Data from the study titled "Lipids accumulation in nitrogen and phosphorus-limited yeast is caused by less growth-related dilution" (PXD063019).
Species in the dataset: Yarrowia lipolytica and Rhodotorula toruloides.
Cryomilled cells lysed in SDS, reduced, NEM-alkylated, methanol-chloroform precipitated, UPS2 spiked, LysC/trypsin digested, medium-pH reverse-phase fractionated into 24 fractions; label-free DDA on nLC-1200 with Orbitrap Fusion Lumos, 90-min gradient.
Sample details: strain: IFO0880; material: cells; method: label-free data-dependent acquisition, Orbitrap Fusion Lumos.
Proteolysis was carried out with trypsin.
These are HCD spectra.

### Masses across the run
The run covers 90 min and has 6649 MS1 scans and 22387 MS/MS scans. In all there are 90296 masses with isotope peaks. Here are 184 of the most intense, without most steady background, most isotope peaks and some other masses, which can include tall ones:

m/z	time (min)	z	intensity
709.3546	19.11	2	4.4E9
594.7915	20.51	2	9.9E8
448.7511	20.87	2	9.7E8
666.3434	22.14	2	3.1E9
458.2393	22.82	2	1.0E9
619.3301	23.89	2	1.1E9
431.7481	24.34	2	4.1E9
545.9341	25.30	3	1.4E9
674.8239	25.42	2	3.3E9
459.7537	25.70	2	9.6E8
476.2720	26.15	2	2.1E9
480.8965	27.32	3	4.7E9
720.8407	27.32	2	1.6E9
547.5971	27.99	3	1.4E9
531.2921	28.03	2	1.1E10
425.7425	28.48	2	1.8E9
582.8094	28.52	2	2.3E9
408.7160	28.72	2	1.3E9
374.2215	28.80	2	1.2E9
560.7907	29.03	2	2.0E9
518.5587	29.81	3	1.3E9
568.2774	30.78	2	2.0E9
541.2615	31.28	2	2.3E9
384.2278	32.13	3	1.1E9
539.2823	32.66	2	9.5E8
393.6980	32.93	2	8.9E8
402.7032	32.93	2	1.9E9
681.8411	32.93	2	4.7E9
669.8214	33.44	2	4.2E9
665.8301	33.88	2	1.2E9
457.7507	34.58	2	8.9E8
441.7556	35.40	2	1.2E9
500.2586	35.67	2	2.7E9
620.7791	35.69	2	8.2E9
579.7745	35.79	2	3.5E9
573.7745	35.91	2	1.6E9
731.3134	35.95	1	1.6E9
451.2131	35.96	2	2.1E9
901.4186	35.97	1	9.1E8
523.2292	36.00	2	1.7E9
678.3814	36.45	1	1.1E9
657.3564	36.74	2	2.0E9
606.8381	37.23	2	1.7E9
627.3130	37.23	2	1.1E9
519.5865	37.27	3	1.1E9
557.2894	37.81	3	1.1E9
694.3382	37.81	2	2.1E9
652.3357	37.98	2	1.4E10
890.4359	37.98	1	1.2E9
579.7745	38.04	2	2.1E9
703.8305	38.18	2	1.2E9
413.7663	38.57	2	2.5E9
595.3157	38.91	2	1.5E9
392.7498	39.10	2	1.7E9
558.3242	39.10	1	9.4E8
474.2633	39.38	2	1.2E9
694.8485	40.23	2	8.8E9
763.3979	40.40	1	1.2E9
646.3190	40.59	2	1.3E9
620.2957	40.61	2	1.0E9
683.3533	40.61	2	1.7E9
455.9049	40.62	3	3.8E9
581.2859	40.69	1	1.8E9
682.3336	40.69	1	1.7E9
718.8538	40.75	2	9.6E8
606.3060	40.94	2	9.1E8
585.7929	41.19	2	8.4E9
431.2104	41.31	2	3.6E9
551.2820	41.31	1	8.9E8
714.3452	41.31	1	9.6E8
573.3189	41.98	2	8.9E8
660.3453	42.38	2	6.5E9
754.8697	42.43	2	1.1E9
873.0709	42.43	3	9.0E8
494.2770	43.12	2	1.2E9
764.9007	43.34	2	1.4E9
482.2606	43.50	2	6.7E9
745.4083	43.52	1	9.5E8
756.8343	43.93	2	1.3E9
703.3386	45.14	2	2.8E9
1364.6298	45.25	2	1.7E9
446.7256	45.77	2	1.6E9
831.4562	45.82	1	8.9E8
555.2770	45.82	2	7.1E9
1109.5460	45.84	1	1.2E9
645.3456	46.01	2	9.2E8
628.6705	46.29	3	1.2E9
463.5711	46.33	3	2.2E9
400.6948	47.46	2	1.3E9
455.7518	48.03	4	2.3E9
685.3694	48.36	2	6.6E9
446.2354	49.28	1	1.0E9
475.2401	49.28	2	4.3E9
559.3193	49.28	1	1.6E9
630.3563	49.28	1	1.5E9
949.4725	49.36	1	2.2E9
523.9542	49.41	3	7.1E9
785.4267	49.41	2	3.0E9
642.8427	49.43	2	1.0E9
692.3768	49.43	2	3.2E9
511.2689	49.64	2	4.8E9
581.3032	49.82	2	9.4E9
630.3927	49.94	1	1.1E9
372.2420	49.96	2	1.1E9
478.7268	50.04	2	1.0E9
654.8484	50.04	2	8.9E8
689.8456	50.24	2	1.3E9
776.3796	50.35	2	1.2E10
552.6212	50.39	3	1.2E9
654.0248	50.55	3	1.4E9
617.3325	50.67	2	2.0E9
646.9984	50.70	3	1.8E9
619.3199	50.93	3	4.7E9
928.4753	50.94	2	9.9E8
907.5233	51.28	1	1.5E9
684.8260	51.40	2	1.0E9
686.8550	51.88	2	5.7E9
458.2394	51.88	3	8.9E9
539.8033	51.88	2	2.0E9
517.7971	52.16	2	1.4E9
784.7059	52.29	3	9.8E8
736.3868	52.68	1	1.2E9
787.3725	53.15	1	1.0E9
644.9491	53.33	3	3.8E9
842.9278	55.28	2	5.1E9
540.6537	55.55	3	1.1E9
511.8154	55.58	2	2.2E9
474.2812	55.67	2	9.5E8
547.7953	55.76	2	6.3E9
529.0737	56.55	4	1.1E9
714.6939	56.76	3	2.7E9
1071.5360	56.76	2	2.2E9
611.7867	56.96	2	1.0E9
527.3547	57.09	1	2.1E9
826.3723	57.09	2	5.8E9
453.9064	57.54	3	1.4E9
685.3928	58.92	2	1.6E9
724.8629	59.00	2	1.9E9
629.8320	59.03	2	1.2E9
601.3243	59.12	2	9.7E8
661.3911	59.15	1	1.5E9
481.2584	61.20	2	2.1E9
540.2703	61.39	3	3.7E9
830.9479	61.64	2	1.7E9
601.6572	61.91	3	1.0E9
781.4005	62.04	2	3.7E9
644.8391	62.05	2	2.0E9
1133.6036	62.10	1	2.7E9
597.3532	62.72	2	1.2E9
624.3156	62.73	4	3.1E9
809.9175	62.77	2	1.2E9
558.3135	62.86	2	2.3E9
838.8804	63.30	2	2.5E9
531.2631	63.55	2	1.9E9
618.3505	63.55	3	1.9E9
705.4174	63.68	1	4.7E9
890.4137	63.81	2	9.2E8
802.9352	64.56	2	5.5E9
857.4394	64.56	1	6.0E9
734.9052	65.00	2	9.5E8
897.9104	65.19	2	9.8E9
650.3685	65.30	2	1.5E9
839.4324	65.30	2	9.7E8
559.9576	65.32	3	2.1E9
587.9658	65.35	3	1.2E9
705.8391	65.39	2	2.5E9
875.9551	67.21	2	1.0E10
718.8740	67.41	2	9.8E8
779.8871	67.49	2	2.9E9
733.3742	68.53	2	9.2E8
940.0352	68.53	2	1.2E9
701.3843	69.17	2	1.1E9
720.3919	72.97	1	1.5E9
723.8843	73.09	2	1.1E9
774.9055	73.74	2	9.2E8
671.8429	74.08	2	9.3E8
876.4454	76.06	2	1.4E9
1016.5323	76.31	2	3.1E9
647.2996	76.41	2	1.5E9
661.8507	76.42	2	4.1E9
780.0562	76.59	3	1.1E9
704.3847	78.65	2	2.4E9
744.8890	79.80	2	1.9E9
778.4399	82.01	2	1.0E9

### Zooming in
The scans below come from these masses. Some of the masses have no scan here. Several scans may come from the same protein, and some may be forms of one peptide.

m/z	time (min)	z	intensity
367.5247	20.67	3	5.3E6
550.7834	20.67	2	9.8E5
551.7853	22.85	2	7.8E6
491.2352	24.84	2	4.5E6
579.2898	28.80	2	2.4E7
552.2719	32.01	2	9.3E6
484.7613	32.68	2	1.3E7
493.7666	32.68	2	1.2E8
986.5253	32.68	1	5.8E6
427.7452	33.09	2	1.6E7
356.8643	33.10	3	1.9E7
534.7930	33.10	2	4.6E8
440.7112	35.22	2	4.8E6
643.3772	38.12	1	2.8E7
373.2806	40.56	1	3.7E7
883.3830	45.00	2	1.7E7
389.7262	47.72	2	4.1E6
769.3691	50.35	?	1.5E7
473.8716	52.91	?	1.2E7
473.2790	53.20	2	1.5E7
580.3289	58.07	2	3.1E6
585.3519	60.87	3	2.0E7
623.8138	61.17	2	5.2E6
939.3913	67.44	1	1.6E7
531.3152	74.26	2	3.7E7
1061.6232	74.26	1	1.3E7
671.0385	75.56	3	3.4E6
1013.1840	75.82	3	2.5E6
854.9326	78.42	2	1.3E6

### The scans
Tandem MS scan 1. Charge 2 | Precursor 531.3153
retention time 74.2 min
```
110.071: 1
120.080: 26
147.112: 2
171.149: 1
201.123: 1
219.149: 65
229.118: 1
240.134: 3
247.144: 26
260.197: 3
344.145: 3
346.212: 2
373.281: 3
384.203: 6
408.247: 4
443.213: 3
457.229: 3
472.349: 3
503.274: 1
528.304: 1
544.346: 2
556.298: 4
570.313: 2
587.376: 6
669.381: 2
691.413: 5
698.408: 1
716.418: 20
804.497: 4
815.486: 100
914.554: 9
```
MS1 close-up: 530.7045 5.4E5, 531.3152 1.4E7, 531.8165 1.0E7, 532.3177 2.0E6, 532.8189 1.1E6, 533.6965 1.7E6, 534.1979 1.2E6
Peptide call: FVVEDVLLK (confident)
Peaks accounted for:
y1	147.112
y2	260.197
y3	373.281
y4	472.349
y5	587.376
y6	716.418
y7	815.486
y7^2+	408.247
y8	914.554
b2	247.144
b3	346.212
y6-H2O	698.408
a2	219.149
int. VE-CO	201.123
int. VE	229.118
int. VED	344.145
int. VVED	443.213
int. EDVL	457.229
Imm-F	120.080

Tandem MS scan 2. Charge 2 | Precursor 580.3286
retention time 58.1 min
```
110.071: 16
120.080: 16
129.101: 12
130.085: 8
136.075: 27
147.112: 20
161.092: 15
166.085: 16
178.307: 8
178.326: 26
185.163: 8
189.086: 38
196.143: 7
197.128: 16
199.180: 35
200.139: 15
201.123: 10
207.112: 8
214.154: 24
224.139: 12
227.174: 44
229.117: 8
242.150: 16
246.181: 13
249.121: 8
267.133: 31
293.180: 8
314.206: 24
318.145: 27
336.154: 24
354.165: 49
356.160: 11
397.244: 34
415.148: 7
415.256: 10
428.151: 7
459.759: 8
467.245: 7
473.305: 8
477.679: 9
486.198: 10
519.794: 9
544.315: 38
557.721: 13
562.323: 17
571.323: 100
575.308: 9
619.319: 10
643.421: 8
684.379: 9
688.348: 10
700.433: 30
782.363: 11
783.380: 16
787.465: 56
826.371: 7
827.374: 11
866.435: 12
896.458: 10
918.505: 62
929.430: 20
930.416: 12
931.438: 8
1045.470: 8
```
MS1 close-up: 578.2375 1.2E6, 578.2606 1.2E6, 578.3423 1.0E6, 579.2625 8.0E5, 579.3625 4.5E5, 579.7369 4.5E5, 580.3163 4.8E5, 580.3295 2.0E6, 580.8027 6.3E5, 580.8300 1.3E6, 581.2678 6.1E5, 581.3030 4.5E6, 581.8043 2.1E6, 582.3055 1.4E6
Peptide call: QLMSGGLNIVK (confident)
Peaks accounted for:
y1	147.112
y2	246.181
y4	473.305
y7	700.433
y8	787.465
y9	918.505
y9^2+	459.759
b2	242.150
y1-H2O	129.101
y1-NH3	130.085
b2-H2O	224.139
b3-NH3	356.160
b8-H2O	783.380
b9-H2O	896.458
a2	214.154
precursor-H2O^2+	571.323

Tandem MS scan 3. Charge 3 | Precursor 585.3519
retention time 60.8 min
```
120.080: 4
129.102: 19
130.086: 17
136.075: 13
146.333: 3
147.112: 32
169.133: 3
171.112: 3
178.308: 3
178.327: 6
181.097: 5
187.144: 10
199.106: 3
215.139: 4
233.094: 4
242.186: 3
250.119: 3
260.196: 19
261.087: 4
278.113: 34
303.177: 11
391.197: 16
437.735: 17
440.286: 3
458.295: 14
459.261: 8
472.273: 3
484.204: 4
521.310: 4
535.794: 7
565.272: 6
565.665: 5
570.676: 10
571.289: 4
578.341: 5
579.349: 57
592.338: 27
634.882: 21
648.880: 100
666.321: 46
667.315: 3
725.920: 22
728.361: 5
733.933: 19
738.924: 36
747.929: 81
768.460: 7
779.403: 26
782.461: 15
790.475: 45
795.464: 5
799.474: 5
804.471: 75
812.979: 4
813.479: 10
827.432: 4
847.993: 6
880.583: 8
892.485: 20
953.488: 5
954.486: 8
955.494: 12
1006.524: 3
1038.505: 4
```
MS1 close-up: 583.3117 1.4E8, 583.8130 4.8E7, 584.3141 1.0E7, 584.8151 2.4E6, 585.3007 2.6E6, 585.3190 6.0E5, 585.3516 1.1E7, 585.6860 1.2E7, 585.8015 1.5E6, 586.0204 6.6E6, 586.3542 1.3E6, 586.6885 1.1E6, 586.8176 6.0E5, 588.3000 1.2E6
Peptide call: RAGTNAFRPVLLPTLK (confident)
Peaks accounted for:
y1	147.112
y2	260.196
y4	458.295
y8	880.583
y15^2+	799.474
b6	571.289
b8^2+	437.735
b10^2+	535.794
b11^2+	592.338
b12^2+	648.880
b14^2+	747.929
b15^2+	804.471
y1-H2O	129.102
y1-NH3	130.086
y2-H2O	242.186
y4-H2O	440.286
y15-H2O^2+	790.475
b9-NH3	954.486
b14-H2O^2+	738.924
b15-H2O^2+	795.464
precursor-H2O^3+	579.349
int. PT-CO	171.112
int. PT-H2O	181.097
int. TL-CO	187.144
int. PT	199.106
int. TL	215.139
Imm-F	120.080
Probably co-isolated: YNLITFDQR [z=2] - b2 278.113, y2 303.177, b3 391.197, y4 565.272, y5 666.321, y6 779.403, y7 892.485, y8 1006.524

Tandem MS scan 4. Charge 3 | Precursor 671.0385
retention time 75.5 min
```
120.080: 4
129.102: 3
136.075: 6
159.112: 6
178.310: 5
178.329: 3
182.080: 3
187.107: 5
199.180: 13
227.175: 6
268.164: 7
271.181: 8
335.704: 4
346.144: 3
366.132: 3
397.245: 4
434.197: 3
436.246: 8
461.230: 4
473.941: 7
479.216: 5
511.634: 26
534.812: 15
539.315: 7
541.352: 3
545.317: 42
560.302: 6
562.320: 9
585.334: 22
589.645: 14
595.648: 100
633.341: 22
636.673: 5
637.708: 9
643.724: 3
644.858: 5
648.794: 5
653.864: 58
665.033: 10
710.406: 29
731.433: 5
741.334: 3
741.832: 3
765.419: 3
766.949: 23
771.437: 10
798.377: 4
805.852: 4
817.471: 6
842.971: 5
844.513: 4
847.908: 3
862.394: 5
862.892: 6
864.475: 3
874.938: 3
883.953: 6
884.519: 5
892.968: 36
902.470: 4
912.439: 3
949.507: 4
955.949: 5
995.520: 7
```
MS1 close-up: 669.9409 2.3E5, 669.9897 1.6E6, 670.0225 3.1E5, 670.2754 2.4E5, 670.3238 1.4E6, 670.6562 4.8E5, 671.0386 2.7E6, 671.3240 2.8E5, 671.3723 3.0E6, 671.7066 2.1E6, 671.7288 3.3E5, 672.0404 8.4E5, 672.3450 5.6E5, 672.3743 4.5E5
Peptide call: LLC[Trioxidation]TLIHTPSTLEPIRR (probable)
Peaks accounted for:
y4	541.352
y4^2+	271.181
y5^2+	335.704
y9^2+	534.812
y10^2+	585.334
y11^2+	653.864
y12^2+	710.406
y13^2+	766.949
y14^2+	817.471
y14^3+	545.317
y15^2+	892.968
y15^3+	595.648
y16^2+	949.507
y16^3+	633.341
b2	227.175
b4	479.216
y11-H2O^2+	644.858
a2	199.180
precursor-H2O^3+	665.033
int. LC[Trioxidation]T	366.132

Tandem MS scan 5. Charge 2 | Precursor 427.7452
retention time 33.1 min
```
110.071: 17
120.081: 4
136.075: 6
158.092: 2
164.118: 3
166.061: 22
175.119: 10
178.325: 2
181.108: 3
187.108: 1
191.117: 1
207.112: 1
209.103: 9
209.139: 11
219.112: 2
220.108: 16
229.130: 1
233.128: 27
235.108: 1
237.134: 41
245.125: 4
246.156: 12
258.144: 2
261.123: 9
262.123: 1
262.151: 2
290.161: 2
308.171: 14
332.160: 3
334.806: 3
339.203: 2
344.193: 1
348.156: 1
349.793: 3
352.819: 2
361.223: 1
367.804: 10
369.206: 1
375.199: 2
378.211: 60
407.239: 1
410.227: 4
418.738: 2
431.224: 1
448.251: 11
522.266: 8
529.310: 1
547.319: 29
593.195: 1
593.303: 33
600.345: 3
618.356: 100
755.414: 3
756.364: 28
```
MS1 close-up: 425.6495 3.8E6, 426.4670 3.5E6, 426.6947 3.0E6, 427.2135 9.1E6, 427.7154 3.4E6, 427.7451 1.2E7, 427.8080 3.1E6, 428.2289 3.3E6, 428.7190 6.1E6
Peptide call: VHAVSVSR (confident)
Peaks accounted for:
y1	175.119
y2	262.151
y3	361.223
y4	448.251
y5	547.319
y6	618.356
y7	755.414
y7^2+	378.211
b2	237.134
b3	308.171
b4	407.239
y1-NH3	158.092
y2-NH3	245.125
y3-NH3	344.193
y4-NH3	431.224
y5-H2O	529.310
y6-H2O	600.345
y7-H2O^2+	369.206
b3-H2O	290.161
a2	209.139
precursor-H2O^2+	418.738
int. HA-CO	181.108
int. VS	187.108
int. HA	209.103
int. AVS	258.144
Imm-H	110.071

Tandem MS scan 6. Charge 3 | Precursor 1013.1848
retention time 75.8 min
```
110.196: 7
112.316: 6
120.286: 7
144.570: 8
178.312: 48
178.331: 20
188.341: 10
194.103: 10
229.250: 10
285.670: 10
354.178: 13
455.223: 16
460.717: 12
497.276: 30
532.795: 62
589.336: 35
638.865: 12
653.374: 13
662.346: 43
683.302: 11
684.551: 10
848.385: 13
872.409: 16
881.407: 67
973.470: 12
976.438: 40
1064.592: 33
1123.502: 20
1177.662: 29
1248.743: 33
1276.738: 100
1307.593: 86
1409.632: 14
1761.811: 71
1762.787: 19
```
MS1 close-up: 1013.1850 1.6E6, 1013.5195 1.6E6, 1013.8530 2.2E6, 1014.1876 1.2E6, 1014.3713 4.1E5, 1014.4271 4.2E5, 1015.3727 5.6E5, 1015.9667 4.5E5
Peptide call: ASLRGPAPSVGALVPAGQTPSFPDEVTEMR (probable)
Peaks accounted for:
y8	976.438
y9	1123.502
y11	1307.593
y16	1761.811
y16^2+	881.407
b7	653.374
b11^2+	497.276
b12	1064.592
b12^2+	532.795
b13	1177.662
b13^2+	589.336
b14	1276.738
b14^2+	638.865
y16-H2O^2+	872.409
a14	1248.743
int. PAGQ	354.178
int. PAGQT	455.223

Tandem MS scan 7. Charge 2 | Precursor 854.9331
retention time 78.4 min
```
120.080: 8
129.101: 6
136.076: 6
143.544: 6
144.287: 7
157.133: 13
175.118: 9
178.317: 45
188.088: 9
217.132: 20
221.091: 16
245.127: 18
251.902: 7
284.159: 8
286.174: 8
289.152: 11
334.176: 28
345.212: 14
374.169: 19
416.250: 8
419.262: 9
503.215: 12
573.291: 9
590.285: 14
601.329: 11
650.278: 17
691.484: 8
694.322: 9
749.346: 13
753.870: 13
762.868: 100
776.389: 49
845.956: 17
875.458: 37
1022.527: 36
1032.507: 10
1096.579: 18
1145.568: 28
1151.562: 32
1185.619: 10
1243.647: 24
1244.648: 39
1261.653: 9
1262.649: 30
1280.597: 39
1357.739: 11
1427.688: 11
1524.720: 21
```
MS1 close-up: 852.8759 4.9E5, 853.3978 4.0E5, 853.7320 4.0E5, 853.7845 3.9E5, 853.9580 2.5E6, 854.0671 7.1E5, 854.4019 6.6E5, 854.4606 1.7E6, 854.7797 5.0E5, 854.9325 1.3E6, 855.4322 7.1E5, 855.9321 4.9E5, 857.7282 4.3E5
Peptide call: AIPFEEFVSVQEGTR (confident)
Peaks accounted for:
y1	175.118
y5	590.285
y7	776.389
y8	875.458
y9	1022.527
y10	1151.562
y11	1280.597
y12	1427.688
y13	1524.720
y13^2+	762.868
y13-H2O^2+	753.870
a2	157.133
int. PF-CO	217.132
int. PF	245.127
int. VSV	286.174
int. FVS	334.176
int. PFE	374.169
int. PFEE	503.215
int. PFEEF	650.278
int. PFEEFV	749.346
Imm-F	120.080

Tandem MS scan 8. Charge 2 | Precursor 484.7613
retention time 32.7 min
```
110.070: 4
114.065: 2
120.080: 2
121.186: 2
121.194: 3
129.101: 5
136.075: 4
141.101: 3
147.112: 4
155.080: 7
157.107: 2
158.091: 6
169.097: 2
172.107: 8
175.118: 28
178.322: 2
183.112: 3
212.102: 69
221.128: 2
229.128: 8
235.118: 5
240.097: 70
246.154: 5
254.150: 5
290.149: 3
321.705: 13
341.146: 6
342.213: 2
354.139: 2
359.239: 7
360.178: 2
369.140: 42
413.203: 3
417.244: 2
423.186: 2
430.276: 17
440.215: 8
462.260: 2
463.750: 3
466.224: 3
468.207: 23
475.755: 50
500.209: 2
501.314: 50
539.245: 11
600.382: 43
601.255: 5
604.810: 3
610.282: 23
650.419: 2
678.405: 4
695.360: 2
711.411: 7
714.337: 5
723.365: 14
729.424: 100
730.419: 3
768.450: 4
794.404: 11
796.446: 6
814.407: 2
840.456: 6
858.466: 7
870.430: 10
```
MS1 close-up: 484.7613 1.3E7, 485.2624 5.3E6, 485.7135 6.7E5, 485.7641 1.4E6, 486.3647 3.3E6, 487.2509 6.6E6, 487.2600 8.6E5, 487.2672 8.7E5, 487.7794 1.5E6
Peptide call: QE[Dehydrated]EVAALAR (likely)
Peaks accounted for:
y1	175.118
y2	246.154
y3	359.239
y4	430.276
y5	501.314
y6	600.382
y7	729.424
y8	840.456
b2	240.097
b3	369.140
b4	468.207
b5	539.245
b6	610.282
b7	723.365
b8	794.404
y1-H2O	157.107
y1-NH3	158.091
y2-NH3	229.128
y3-NH3	342.213
y7-H2O	711.411
a2	212.102
a3	341.146
a4	440.215
precursor-H2O^2+	475.755

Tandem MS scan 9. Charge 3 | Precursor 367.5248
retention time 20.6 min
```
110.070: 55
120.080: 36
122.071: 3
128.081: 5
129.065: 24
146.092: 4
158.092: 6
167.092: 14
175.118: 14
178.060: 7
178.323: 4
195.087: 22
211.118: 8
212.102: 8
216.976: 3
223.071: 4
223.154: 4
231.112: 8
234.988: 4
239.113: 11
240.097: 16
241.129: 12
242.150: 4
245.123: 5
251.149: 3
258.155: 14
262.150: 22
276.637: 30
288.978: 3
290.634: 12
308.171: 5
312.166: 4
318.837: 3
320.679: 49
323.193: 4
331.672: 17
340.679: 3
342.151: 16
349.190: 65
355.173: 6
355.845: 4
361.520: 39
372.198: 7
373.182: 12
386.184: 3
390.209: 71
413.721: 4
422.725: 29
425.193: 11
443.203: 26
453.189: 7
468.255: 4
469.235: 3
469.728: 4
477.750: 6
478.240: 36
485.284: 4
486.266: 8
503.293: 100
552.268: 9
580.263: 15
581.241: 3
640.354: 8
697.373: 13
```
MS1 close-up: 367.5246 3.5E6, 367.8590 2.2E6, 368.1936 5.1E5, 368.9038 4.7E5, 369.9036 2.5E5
Peptide call: QQFGHLQSR (confident)
Peaks accounted for:
y1	175.118
y2	262.150
y3	390.209
y4	503.293
y5	640.354
y5^2+	320.679
y6	697.373
y6^2+	349.190
y7^2+	422.725
y1-NH3	158.092
y2-NH3	245.123
y3-H2O	372.198
y3-NH3	373.182
y4-H2O	485.284
y4-NH3	486.266
y5-NH3^2+	312.166
y6-NH3^2+	340.679
y7-H2O^2+	413.721
y8-H2O^2+	477.750
y8-NH3^2+	478.240
b2-H2O	239.113
b2-NH3	240.097
b3-H2O	386.184
b4-H2O	443.203
b5-H2O	580.263
b5-NH3	581.241
b5-H2O^2+	290.634
precursor-H2O^3+	361.520
int. GH-CO	167.092
int. GH	195.087
int. HL-CO	223.154
int. LQ	242.150
int. HL	251.149
int. GHL	308.171
Imm-H	110.070
Imm-F	120.080

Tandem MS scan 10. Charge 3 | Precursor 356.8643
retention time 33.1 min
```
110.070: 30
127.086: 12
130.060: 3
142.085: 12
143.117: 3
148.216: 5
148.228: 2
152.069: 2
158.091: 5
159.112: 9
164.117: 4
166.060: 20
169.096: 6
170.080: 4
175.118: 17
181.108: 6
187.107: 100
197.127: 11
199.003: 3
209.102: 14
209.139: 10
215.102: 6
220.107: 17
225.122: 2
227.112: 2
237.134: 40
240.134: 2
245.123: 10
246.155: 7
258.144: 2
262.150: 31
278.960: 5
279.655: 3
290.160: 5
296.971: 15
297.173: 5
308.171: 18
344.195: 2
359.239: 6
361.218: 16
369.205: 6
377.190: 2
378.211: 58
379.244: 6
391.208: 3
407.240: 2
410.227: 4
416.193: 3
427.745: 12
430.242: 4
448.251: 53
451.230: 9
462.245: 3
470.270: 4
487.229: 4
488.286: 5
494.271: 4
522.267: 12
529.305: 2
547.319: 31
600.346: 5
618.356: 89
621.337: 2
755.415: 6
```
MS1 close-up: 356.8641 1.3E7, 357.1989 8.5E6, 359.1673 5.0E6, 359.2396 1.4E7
Relative to scan 5, the neutral mass is about 214.10 Da heavier. The two peak together, so the shorter may have broken off the longer in the ion source. Recurring here: scan 5's y1, y2, y3, y4, y5, y6, y7 and y7^2+. Shifted by that mass: that scan's b2 to 451.230 (b4 here), b3 to 522.267 (b5 here), b4 to 621.337 (b6 here).
Peptide call: DVVHAVSVSR (confident)
Peaks accounted for:
y1	175.118
y2	262.150
y3	361.218
y4	448.251
y5	547.319
y6	618.356
y7	755.415
y7^2+	378.211
y8^2+	427.745
b2	215.102
b4	451.230
b5	522.267
b6	621.337
y1-NH3	158.091
y2-NH3	245.123
y3-NH3	344.195
y4-H2O	430.242
y5-H2O	529.305
y6-H2O	600.346
y7-H2O^2+	369.205
a2	187.107
a5	494.271
int. HA-CO	181.108
int. HA	209.102
int. VH-CO	209.139
int. VH	237.134
int. AVS-H2O	240.134
int. AVS	258.144
int. VHA	308.171
int. VVHA	407.240
Imm-H	110.070

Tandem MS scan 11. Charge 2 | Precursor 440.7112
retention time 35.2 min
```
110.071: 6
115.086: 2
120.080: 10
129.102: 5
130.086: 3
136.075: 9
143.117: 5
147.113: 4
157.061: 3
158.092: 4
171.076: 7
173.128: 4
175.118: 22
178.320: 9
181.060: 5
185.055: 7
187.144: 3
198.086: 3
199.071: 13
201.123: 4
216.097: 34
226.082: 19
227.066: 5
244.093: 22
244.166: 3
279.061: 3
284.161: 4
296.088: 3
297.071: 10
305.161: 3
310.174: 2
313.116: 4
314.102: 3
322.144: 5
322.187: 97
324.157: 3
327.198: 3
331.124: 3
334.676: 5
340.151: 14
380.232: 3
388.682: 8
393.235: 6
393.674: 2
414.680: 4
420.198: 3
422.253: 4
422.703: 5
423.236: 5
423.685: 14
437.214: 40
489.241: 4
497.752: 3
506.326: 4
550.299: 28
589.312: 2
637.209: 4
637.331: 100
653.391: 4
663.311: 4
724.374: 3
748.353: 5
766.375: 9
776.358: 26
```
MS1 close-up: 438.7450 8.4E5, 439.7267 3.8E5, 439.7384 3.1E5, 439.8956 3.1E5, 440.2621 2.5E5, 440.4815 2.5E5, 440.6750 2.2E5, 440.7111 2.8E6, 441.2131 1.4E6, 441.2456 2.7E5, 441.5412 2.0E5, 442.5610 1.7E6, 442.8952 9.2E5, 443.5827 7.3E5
Peptide call: NESIDFR (confident)
Peaks accounted for:
y1	175.118
y2	322.187
y3	437.214
y4	550.299
y5	637.331
y6	766.375
b2	244.093
b3	331.124
y1-NH3	158.092
y2-NH3	305.161
b2-H2O	226.082
b2-NH3	227.066
b3-H2O	313.116
b3-NH3	314.102
a2	216.097
int. SI-CO	173.128
int. SI	201.123
Imm-F	120.080

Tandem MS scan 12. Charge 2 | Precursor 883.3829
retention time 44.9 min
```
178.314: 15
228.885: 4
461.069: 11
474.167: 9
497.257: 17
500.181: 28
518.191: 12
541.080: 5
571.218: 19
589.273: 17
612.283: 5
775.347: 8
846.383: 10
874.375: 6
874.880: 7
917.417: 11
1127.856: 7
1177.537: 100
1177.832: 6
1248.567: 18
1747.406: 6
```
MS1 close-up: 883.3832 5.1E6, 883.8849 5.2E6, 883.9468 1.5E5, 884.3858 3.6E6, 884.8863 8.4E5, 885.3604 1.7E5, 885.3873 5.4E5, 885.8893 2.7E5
Peptide call: [Acetyl]-MENTAPYAAYDHGQR (confident)
Peaks accounted for:
y4	497.257
y5	612.283
y6	775.347
y7	846.383
y8	917.417
y10	1177.537
y10^2+	589.273
y11	1248.567
b4	518.191
b4-H2O	500.181
b5-H2O	571.218
precursor-H2O^2+	874.375
precursor-H2O^2+ iso1	874.880

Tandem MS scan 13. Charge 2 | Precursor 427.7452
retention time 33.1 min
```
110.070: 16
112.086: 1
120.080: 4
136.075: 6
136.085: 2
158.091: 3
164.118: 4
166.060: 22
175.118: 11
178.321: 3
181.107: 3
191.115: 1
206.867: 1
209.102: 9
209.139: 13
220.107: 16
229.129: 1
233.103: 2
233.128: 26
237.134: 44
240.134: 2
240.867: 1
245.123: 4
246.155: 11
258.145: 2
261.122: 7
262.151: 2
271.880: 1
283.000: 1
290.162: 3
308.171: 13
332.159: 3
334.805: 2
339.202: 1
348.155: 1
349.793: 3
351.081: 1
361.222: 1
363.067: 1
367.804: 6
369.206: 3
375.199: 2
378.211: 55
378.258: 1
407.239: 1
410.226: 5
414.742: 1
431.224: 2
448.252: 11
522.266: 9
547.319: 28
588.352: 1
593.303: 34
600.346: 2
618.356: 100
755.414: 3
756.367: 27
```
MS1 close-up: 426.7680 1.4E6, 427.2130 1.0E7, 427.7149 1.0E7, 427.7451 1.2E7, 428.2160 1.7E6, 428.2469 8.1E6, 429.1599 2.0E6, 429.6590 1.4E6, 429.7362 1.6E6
Same precursor as scan 5 and at about the same time. Shared peaks include that scan's y1, y2, y3, y4, y5, y6, y7 and y7^2+.
Peptide call: VHAVSVSR (confident)
Peaks accounted for:
y1	175.118
y2	262.151
y3	361.222
y4	448.252
y5	547.319
y6	618.356
y7	755.414
y7^2+	378.211
b2	237.134
b3	308.171
b4	407.239
y1-NH3	158.091
y2-NH3	245.123
y4-NH3	431.224
y6-H2O	600.346
y7-H2O^2+	369.206
b3-H2O	290.162
a2	209.139
int. HA-CO	181.107
int. HA	209.102
int. AVS-H2O	240.134
int. AVS	258.145
Imm-H	110.070
Imm-R-NH3	112.086

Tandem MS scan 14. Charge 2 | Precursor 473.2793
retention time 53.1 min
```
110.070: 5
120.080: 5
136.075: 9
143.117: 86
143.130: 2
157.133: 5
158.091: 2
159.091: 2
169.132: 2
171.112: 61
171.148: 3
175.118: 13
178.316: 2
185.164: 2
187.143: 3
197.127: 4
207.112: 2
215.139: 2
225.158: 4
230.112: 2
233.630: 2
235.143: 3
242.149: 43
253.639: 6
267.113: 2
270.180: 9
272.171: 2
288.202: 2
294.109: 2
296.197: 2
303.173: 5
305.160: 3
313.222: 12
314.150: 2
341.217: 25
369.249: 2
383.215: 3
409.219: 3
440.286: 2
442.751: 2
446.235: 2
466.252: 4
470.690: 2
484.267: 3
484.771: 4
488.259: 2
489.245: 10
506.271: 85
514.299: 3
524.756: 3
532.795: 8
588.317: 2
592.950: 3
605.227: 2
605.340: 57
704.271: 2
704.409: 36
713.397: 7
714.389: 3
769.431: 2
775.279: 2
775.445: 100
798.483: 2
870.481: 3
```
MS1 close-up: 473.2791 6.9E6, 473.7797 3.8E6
Peptide call: AVAVVPSFR (confident)
Peaks accounted for:
y1	175.118
y3	409.219
y4	506.271
y4^2+	253.639
y5	605.340
y5^2+	303.173
y6	704.409
y7	775.445
b2	171.112
b3	242.149
b4	341.217
b5	440.286
y1-NH3	158.091
y2-NH3	305.160
y4-H2O	488.259
y4-NH3	489.245
y5-NH3	588.317
a2	143.117
a4	313.222
int. VP-CO	169.132
int. VP	197.127
int. VAV	270.180
int. VVP	296.197
int. VAVV	369.249
Imm-F	120.080

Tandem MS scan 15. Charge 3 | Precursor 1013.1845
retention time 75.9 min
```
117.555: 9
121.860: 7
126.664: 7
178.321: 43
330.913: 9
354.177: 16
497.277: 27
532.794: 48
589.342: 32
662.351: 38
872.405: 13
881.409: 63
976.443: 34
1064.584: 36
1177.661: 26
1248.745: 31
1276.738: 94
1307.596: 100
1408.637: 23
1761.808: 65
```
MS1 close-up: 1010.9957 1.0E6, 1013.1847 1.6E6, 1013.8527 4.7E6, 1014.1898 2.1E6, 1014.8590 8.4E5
The same precursor as scan 6 and at about the same time. The peaks in common include scan 6's b12^2+, b13, b13^2+, b14, y8, y11, y16 and y16^2+.
Peptide call: ASLRGPAPSVGALVPAGQTPSFPDEVTEMR (possible)
Peaks accounted for:
y8	976.443
y11	1307.596
y12	1408.637
y16	1761.808
y16^2+	881.409
b11^2+	497.277
b12	1064.584
b12^2+	532.794
b13	1177.661
b13^2+	589.342
b14	1276.738
y16-H2O^2+	872.405
a14	1248.745
int. PAGQ	354.177

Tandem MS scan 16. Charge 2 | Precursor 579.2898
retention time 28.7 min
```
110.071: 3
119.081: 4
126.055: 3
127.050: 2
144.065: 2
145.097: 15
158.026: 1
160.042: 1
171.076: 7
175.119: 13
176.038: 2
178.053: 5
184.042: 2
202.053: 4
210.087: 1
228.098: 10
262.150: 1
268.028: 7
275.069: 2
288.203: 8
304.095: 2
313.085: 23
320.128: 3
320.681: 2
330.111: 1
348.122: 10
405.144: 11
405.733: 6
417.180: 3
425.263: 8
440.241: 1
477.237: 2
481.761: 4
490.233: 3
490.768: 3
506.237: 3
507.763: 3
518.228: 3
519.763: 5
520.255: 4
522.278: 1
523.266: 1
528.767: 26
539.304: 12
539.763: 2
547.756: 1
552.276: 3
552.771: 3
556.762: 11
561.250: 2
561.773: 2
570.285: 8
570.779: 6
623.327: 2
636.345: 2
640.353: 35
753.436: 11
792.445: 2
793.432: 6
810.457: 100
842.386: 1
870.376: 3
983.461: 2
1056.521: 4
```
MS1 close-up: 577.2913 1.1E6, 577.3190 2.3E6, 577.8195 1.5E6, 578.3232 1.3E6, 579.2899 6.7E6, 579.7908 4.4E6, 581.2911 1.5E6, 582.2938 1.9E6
Peptide call: EAM[Oxidation]GLKHEAR (possible)
Peaks accounted for:
y1	175.119
y5	640.353
y5^2+	320.681
y6	753.436
y7	810.457
y7^2+	405.733
b3	348.122
b4	405.144
b5	518.228
b9	983.461
y5-NH3	623.327
y7-H2O	792.445
y7-NH3	793.432
b3-H2O	330.111
a3	320.128
a5	490.233
precursor-H2O^2+	570.285
precursor-NH3^2+	570.779
Imm-H	110.071

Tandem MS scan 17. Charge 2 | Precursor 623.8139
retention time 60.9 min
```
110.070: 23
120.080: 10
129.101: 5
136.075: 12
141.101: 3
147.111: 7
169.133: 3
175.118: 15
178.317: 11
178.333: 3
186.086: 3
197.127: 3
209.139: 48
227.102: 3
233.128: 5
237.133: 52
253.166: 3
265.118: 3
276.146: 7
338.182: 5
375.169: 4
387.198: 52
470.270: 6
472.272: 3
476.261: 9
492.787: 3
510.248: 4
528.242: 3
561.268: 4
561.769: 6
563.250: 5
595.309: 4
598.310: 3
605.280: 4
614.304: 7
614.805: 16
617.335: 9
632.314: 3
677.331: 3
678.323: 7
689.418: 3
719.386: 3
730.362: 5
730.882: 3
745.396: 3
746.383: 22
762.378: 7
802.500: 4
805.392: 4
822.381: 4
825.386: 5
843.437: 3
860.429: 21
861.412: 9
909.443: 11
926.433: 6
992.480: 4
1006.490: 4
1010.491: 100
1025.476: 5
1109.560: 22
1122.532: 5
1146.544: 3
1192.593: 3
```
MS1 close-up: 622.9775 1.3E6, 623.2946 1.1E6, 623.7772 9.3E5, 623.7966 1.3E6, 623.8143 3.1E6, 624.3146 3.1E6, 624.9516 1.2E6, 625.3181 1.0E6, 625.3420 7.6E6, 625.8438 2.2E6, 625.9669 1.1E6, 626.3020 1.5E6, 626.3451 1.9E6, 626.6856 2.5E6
Peptide call: HVTFFLDPDR (confident)
Peaks accounted for:
y1	175.118
y3	387.198
y6	762.378
y7	909.443
y8	1010.491
y9	1109.560
b2	237.133
b3	338.182
b5	632.314
b6	745.396
b7	860.429
y8-H2O	992.480
b5-H2O	614.304
a2	209.139
precursor-H2O^2+	614.805
Imm-H	110.070
Imm-F	120.080

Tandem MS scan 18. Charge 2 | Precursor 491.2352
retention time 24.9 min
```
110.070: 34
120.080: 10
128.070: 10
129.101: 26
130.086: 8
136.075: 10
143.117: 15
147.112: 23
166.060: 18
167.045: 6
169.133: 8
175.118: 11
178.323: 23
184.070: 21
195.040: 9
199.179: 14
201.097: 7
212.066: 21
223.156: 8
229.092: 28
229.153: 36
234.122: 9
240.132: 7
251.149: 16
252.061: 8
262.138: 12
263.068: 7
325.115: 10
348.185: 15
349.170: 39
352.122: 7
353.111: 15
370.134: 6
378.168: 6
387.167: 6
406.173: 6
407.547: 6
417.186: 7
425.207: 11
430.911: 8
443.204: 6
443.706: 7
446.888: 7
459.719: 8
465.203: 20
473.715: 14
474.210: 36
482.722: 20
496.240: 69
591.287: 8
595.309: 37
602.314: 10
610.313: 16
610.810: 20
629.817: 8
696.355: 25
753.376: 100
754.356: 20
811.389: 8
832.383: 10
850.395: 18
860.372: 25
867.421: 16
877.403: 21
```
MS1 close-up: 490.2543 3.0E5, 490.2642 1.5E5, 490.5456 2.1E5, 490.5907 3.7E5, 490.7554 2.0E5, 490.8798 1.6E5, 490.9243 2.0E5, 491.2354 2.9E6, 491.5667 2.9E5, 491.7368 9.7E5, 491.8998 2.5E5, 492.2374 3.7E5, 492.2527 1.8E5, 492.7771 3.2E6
Peptide call: NNGTVFSDK (confident)
Peaks accounted for:
y1	147.112
y2	262.138
y3	349.170
y4	496.240
y5	595.309
y6	696.355
y7	753.376
y8	867.421
b2	229.092
b4	387.167
y1-H2O	129.101
y1-NH3	130.086
y8-NH3	850.395
y8-H2O^2+	425.207
b2-NH3	212.066
b4-NH3	370.134
a2	201.097
precursor-NH3^2+	482.722
Imm-F	120.080

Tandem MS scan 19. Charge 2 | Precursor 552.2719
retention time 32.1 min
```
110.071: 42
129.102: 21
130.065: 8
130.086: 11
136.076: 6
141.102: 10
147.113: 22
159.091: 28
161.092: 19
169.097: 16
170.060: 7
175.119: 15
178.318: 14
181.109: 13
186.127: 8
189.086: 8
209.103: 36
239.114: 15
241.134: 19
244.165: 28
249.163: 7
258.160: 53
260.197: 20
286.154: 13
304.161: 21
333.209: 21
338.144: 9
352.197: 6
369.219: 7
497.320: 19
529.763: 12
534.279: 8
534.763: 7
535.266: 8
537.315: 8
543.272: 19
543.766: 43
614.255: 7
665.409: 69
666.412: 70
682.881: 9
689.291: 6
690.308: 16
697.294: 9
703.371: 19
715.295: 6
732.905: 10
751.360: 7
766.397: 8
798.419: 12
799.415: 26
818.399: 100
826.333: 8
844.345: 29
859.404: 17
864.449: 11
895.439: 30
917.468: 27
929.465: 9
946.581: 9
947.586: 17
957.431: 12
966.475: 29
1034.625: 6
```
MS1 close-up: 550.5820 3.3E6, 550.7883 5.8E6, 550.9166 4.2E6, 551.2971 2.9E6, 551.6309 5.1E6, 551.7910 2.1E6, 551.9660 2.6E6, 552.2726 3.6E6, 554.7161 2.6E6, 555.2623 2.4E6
Peptide call: HAEFETELK (confident)
Peaks accounted for:
y1	147.113
y2	260.197
y6	766.397
y7	895.439
y8	966.475
b2	209.103
b3	338.144
b5	614.255
b7	844.345
b8	957.431
y1-H2O	129.102
y1-NH3	130.086
b6-H2O	697.294
b7-H2O	826.333
a2	181.109
Imm-H	110.071

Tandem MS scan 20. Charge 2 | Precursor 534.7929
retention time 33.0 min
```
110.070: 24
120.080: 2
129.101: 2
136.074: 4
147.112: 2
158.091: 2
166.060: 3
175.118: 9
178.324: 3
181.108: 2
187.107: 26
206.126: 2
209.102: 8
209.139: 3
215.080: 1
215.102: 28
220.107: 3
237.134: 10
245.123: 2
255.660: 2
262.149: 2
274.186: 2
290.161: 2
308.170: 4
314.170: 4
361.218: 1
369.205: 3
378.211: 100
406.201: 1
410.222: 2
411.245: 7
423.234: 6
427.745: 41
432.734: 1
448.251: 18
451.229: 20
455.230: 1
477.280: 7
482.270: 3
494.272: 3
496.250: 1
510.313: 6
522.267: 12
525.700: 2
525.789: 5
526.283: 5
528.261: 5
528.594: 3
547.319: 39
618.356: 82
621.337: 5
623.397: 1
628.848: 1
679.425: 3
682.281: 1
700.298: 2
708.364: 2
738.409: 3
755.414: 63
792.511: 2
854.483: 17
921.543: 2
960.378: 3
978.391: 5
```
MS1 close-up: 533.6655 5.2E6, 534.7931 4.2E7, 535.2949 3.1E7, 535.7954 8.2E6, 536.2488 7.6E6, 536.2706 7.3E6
The same neutral mass as scan 10, at another charge and at about the same time. Recurring here: that scan's y2, y3, y4, y5, y6, y7, y7^2+ and y8^2+.
Peptide call: DVVHAVSVSR (confident)
Peaks accounted for:
y1	175.118
y2	262.149
y3	361.218
y4	448.251
y5	547.319
y6	618.356
y7	755.414
y7^2+	378.211
y8	854.483
y8^2+	427.745
y9^2+	477.280
b2	215.102
b3	314.170
b4	451.229
b5	522.267
b6	621.337
b7	708.364
y1-NH3	158.091
y2-NH3	245.123
y7-H2O^2+	369.205
a2	187.107
a4	423.234
a5	494.272
precursor-H2O^2+	525.789
precursor-NH3^2+	526.283
int. HA-CO	181.108
int. HA	209.102
int. VH-CO	209.139
int. VH	237.134
int. VHA	308.170
Imm-H	110.070

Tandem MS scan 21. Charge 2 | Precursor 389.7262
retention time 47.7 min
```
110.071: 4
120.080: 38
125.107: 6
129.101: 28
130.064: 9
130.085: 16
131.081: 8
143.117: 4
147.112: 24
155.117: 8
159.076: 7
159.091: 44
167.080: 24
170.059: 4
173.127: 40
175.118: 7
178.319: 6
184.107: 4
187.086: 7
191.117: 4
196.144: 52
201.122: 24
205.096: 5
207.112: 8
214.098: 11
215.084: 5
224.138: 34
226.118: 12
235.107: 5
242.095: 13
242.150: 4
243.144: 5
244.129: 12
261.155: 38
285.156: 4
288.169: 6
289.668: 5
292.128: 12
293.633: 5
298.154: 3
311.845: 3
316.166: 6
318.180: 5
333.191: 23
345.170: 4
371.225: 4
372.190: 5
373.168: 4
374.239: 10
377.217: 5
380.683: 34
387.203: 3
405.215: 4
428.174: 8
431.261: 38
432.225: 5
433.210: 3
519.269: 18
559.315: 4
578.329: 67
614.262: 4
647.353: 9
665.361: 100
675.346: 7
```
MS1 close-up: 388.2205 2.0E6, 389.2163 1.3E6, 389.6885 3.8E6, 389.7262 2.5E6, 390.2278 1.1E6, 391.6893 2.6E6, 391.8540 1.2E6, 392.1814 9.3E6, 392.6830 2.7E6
Peptide call: LSFGLNK (confident)
Peaks accounted for:
y1	147.112
y2	261.155
y3	374.239
y4	431.261
y5	578.329
y5^2+	289.668
y6	665.361
b2	201.122
b4	405.215
y1-H2O	129.101
y1-NH3	130.085
y2-H2O	243.144
y2-NH3	244.129
y6-H2O	647.353
b4-H2O	387.203
a2	173.127
a4	377.217
int. FG	205.096
int. SF-CO	207.112
int. SF	235.107
int. GLN	285.156
int. SFG	292.128
int. FGL	318.180
int. FGLN	432.225
Imm-F	120.080

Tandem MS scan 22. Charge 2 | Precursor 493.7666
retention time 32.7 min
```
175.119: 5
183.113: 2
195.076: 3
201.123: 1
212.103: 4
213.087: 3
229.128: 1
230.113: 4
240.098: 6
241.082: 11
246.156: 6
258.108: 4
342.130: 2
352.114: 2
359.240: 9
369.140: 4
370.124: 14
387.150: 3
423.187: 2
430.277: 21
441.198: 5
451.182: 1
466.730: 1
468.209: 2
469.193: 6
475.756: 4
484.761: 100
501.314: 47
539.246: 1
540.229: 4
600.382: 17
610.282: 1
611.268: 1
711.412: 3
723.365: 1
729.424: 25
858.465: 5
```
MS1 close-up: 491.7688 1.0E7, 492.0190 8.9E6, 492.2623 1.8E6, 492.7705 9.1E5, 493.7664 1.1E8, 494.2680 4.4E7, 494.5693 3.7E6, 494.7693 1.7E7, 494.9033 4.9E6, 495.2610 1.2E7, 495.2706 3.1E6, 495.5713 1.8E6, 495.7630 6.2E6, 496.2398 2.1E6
Peptide call: QEEVAALAR (confident)
Peaks accounted for:
y1	175.119
y2	246.156
y3	359.240
y4	430.277
y5	501.314
y6	600.382
y7	729.424
y8	858.465
b2	258.108
b3	387.150
y2-NH3	229.128
y7-H2O	711.412
b2-H2O	240.098
b2-NH3	241.082
b3-H2O	369.140
b3-NH3	370.124
b4-H2O	468.209
b4-NH3	469.193
b5-H2O	539.246
b5-NH3	540.229
b6-H2O	610.282
b6-NH3	611.268
b7-H2O	723.365
a2	230.113
precursor-H2O^2+	484.761

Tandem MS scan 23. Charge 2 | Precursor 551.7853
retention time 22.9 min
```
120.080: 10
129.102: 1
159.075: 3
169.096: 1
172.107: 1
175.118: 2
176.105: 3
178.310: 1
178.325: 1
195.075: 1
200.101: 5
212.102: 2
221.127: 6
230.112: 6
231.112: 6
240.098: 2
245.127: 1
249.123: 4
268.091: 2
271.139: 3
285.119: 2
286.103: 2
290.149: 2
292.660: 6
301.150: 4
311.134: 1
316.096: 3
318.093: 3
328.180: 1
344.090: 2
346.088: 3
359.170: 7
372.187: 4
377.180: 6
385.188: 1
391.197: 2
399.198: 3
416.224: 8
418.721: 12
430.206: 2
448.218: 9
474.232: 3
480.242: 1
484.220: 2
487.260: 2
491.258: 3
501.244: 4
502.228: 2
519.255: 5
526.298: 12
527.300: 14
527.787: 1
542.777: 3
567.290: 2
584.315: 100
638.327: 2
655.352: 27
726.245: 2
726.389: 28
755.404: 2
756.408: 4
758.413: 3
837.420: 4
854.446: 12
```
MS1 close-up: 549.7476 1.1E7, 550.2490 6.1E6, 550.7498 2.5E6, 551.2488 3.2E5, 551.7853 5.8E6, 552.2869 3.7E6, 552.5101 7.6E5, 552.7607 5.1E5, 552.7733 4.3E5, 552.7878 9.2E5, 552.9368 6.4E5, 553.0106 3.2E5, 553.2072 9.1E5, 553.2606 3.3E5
Peptide call: FTQAAPAPSGR (confident)
Peaks accounted for:
y1	175.118
y4	416.224
y5	487.260
y6	584.315
y6^2+	292.660
y7	655.352
y7^2+	328.180
y8	726.389
y9	854.446
b2	249.123
b3	377.180
b4	448.218
b5	519.255
y4-NH3	399.198
y6-NH3	567.290
y7-NH3	638.327
y9-NH3	837.420
y9-H2O^2+	418.721
b2-H2O	231.112
b3-H2O	359.170
b4-H2O	430.206
b5-H2O	501.244
b5-NH3	502.228
a2	221.127
a5	491.258
precursor-H2O^2+	542.777
int. AP	169.096
int. QA-CO	172.107
int. QA	200.101
int. TQ-H2O	212.102
int. TQ	230.112
int. QAA	271.139
int. TQA	301.150
int. TQAA	372.187
Imm-F	120.080

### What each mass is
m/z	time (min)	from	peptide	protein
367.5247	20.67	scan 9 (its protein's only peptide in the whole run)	QQFGHLQSR	RHTO0S02e09648g1_1 (A0A061ANV1) (rests on one peptide)
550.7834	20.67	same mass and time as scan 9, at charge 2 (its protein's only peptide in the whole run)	QQFGHLQSR	RHTO0S02e09648g1_1 (A0A061ANV1) (rests on one peptide)
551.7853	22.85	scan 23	FTQAAPAPSGR	PIN domain-containing protein (A0A0K3CGD3)
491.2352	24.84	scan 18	NNGTVFSDK	BY PROTMAP: gi|647403067|emb|CDR49241.1| RHTO0S24e01596g1_1 [Rhodosporidium toruloides] (A0A0K3CJY3)
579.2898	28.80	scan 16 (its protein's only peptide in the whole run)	EAM[Oxidation]GLKHEAR (uncertain)	Urea carboxylase (A0A2T0A1U7), if the peptide is right (rests on one peptide)
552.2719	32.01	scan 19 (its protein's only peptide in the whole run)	HAEFETELK	FGENESH: predicted gene_2.320 protein (A0A0K3C9V4) (rests on one peptide)
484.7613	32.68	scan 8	QE[Dehydrated]EVAALAR (uncertain)	BY PROTMAP: gi|342319468|gb|EGU11416.1| Anaphase promoting complex subunit 1 [Rhodotorula glutinis ATCC 204091] (A0A0K3CPK3), if the peptide is right
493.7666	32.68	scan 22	QEEVAALAR	BY PROTMAP: gi|342319468|gb|EGU11416.1| Anaphase promoting complex subunit 1 [Rhodotorula glutinis ATCC 204091] (A0A0K3CPK3)
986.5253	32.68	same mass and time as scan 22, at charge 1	QEEVAALAR	BY PROTMAP: gi|342319468|gb|EGU11416.1| Anaphase promoting complex subunit 1 [Rhodotorula glutinis ATCC 204091] (A0A0K3CPK3)
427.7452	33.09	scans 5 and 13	VHAVSVSR	RHTO0S01e03708g1_1 (A0A061ALL8)
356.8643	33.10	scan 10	DVVHAVSVSR	RHTO0S01e03708g1_1 (A0A061ALL8)
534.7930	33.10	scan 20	DVVHAVSVSR	RHTO0S01e03708g1_1 (A0A061ALL8)
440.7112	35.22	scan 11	NESIDFR	PIN domain-containing protein (A0A0K3CGD3)
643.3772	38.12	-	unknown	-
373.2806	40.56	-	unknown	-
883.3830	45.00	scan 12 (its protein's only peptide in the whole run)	[Acetyl]-MENTAPYAAYDHGQR	Uncharacterized protein (A0A0K3CHT5) (rests on one peptide)
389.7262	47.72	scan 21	LSFGLNK	Coiled-coil domain-containing protein 55 (DUF2040)-domain containing protein (A0A0K3CBF3)
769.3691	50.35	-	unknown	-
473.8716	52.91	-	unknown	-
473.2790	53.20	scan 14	AVAVVPSFR	BY PROTMAP: gi|342319468|gb|EGU11416.1| Anaphase promoting complex subunit 1 [Rhodotorula glutinis ATCC 204091] (A0A0K3CPK3)
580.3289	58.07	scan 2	QLMSGGLNIVK	Coiled-coil domain-containing protein 55 (DUF2040)-domain containing protein (A0A0K3CBF3)
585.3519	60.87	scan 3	RAGTNAFRPVLLPTLK	BY PROTMAP: gi|647403067|emb|CDR49241.1| RHTO0S24e01596g1_1 [Rhodosporidium toruloides] (A0A0K3CJY3)
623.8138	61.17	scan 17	HVTFFLDPDR	BY PROTMAP: gi|647403067|emb|CDR49241.1| RHTO0S24e01596g1_1 [Rhodosporidium toruloides] (A0A0K3CJY3)
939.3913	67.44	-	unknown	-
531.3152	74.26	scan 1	FVVEDVLLK	BY PROTMAP: gi|647403067|emb|CDR49241.1| RHTO0S24e01596g1_1 [Rhodosporidium toruloides] (A0A0K3CJY3)
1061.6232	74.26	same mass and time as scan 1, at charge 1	FVVEDVLLK	BY PROTMAP: gi|647403067|emb|CDR49241.1| RHTO0S24e01596g1_1 [Rhodosporidium toruloides] (A0A0K3CJY3)
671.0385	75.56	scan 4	LLC[Trioxidation]TLIHTPSTLEPIRR	BY PROTMAP: gi|647403067|emb|CDR49241.1| RHTO0S24e01596g1_1 [Rhodosporidium toruloides] (A0A0K3CJY3)
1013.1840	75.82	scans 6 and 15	ASLRGPAPSVGALVPAGQTPSFPDEVTEMR	BY PROTMAP: gi|647403067|emb|CDR49241.1| RHTO0S24e01596g1_1 [Rhodosporidium toruloides] (A0A0K3CJY3)
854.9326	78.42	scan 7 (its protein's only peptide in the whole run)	AIPFEEFVSVQEGTR	Ubiquitin-activating enzyme E1-like (A0A0K3CII7) (rests on one peptide)

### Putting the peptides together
- Scans 1, 3, 4, 6, 17 and 18: 6 peptides of BY PROTMAP: gi|647403067|emb|CDR49241.1| RHTO0S24e01596g1_1 [Rhodosporidium toruloides] (FGENESH: predicted gene_9.455, A0A0K3CJY3). These scans cover residues 205-234, 756-772, 800-808, 1849-1857, 1880-1895 and 1998-2007 of its 2101 residues. Scan 15 may belong here too.
- Scans 2 and 21: 2 peptides of Coiled-coil domain-containing protein 55 (DUF2040)-domain containing protein (FGENESH: predicted gene_3.530, A0A0K3CBF3). These scans cover residues 7-13 and 259-269 of its 384 residues.
- Scans 5, 10, 13 and 20: 2 peptides of RHTO0S01e03708g1_1 (RHTO0S_01e03708g, A0A061ALL8). These scans cover residues 414-423 of its 443 residues.
- Scans 11 and 23: 2 peptides of PIN domain-containing protein (FGENESH: predicted gene_3.568, A0A0K3CGD3). These scans cover residues 395-405 and 1379-1385 of its 1482 residues.
- Scans 14 and 22: 2 peptides of BY PROTMAP: gi|342319468|gb|EGU11416.1| Anaphase promoting complex subunit 1 [Rhodotorula glutinis ATCC 204091] (FGENESH: predicted gene_13.71, A0A0K3CPK3). These scans cover residues 57-65 and 412-420 of its 2117 residues. Scan 8 may belong here too.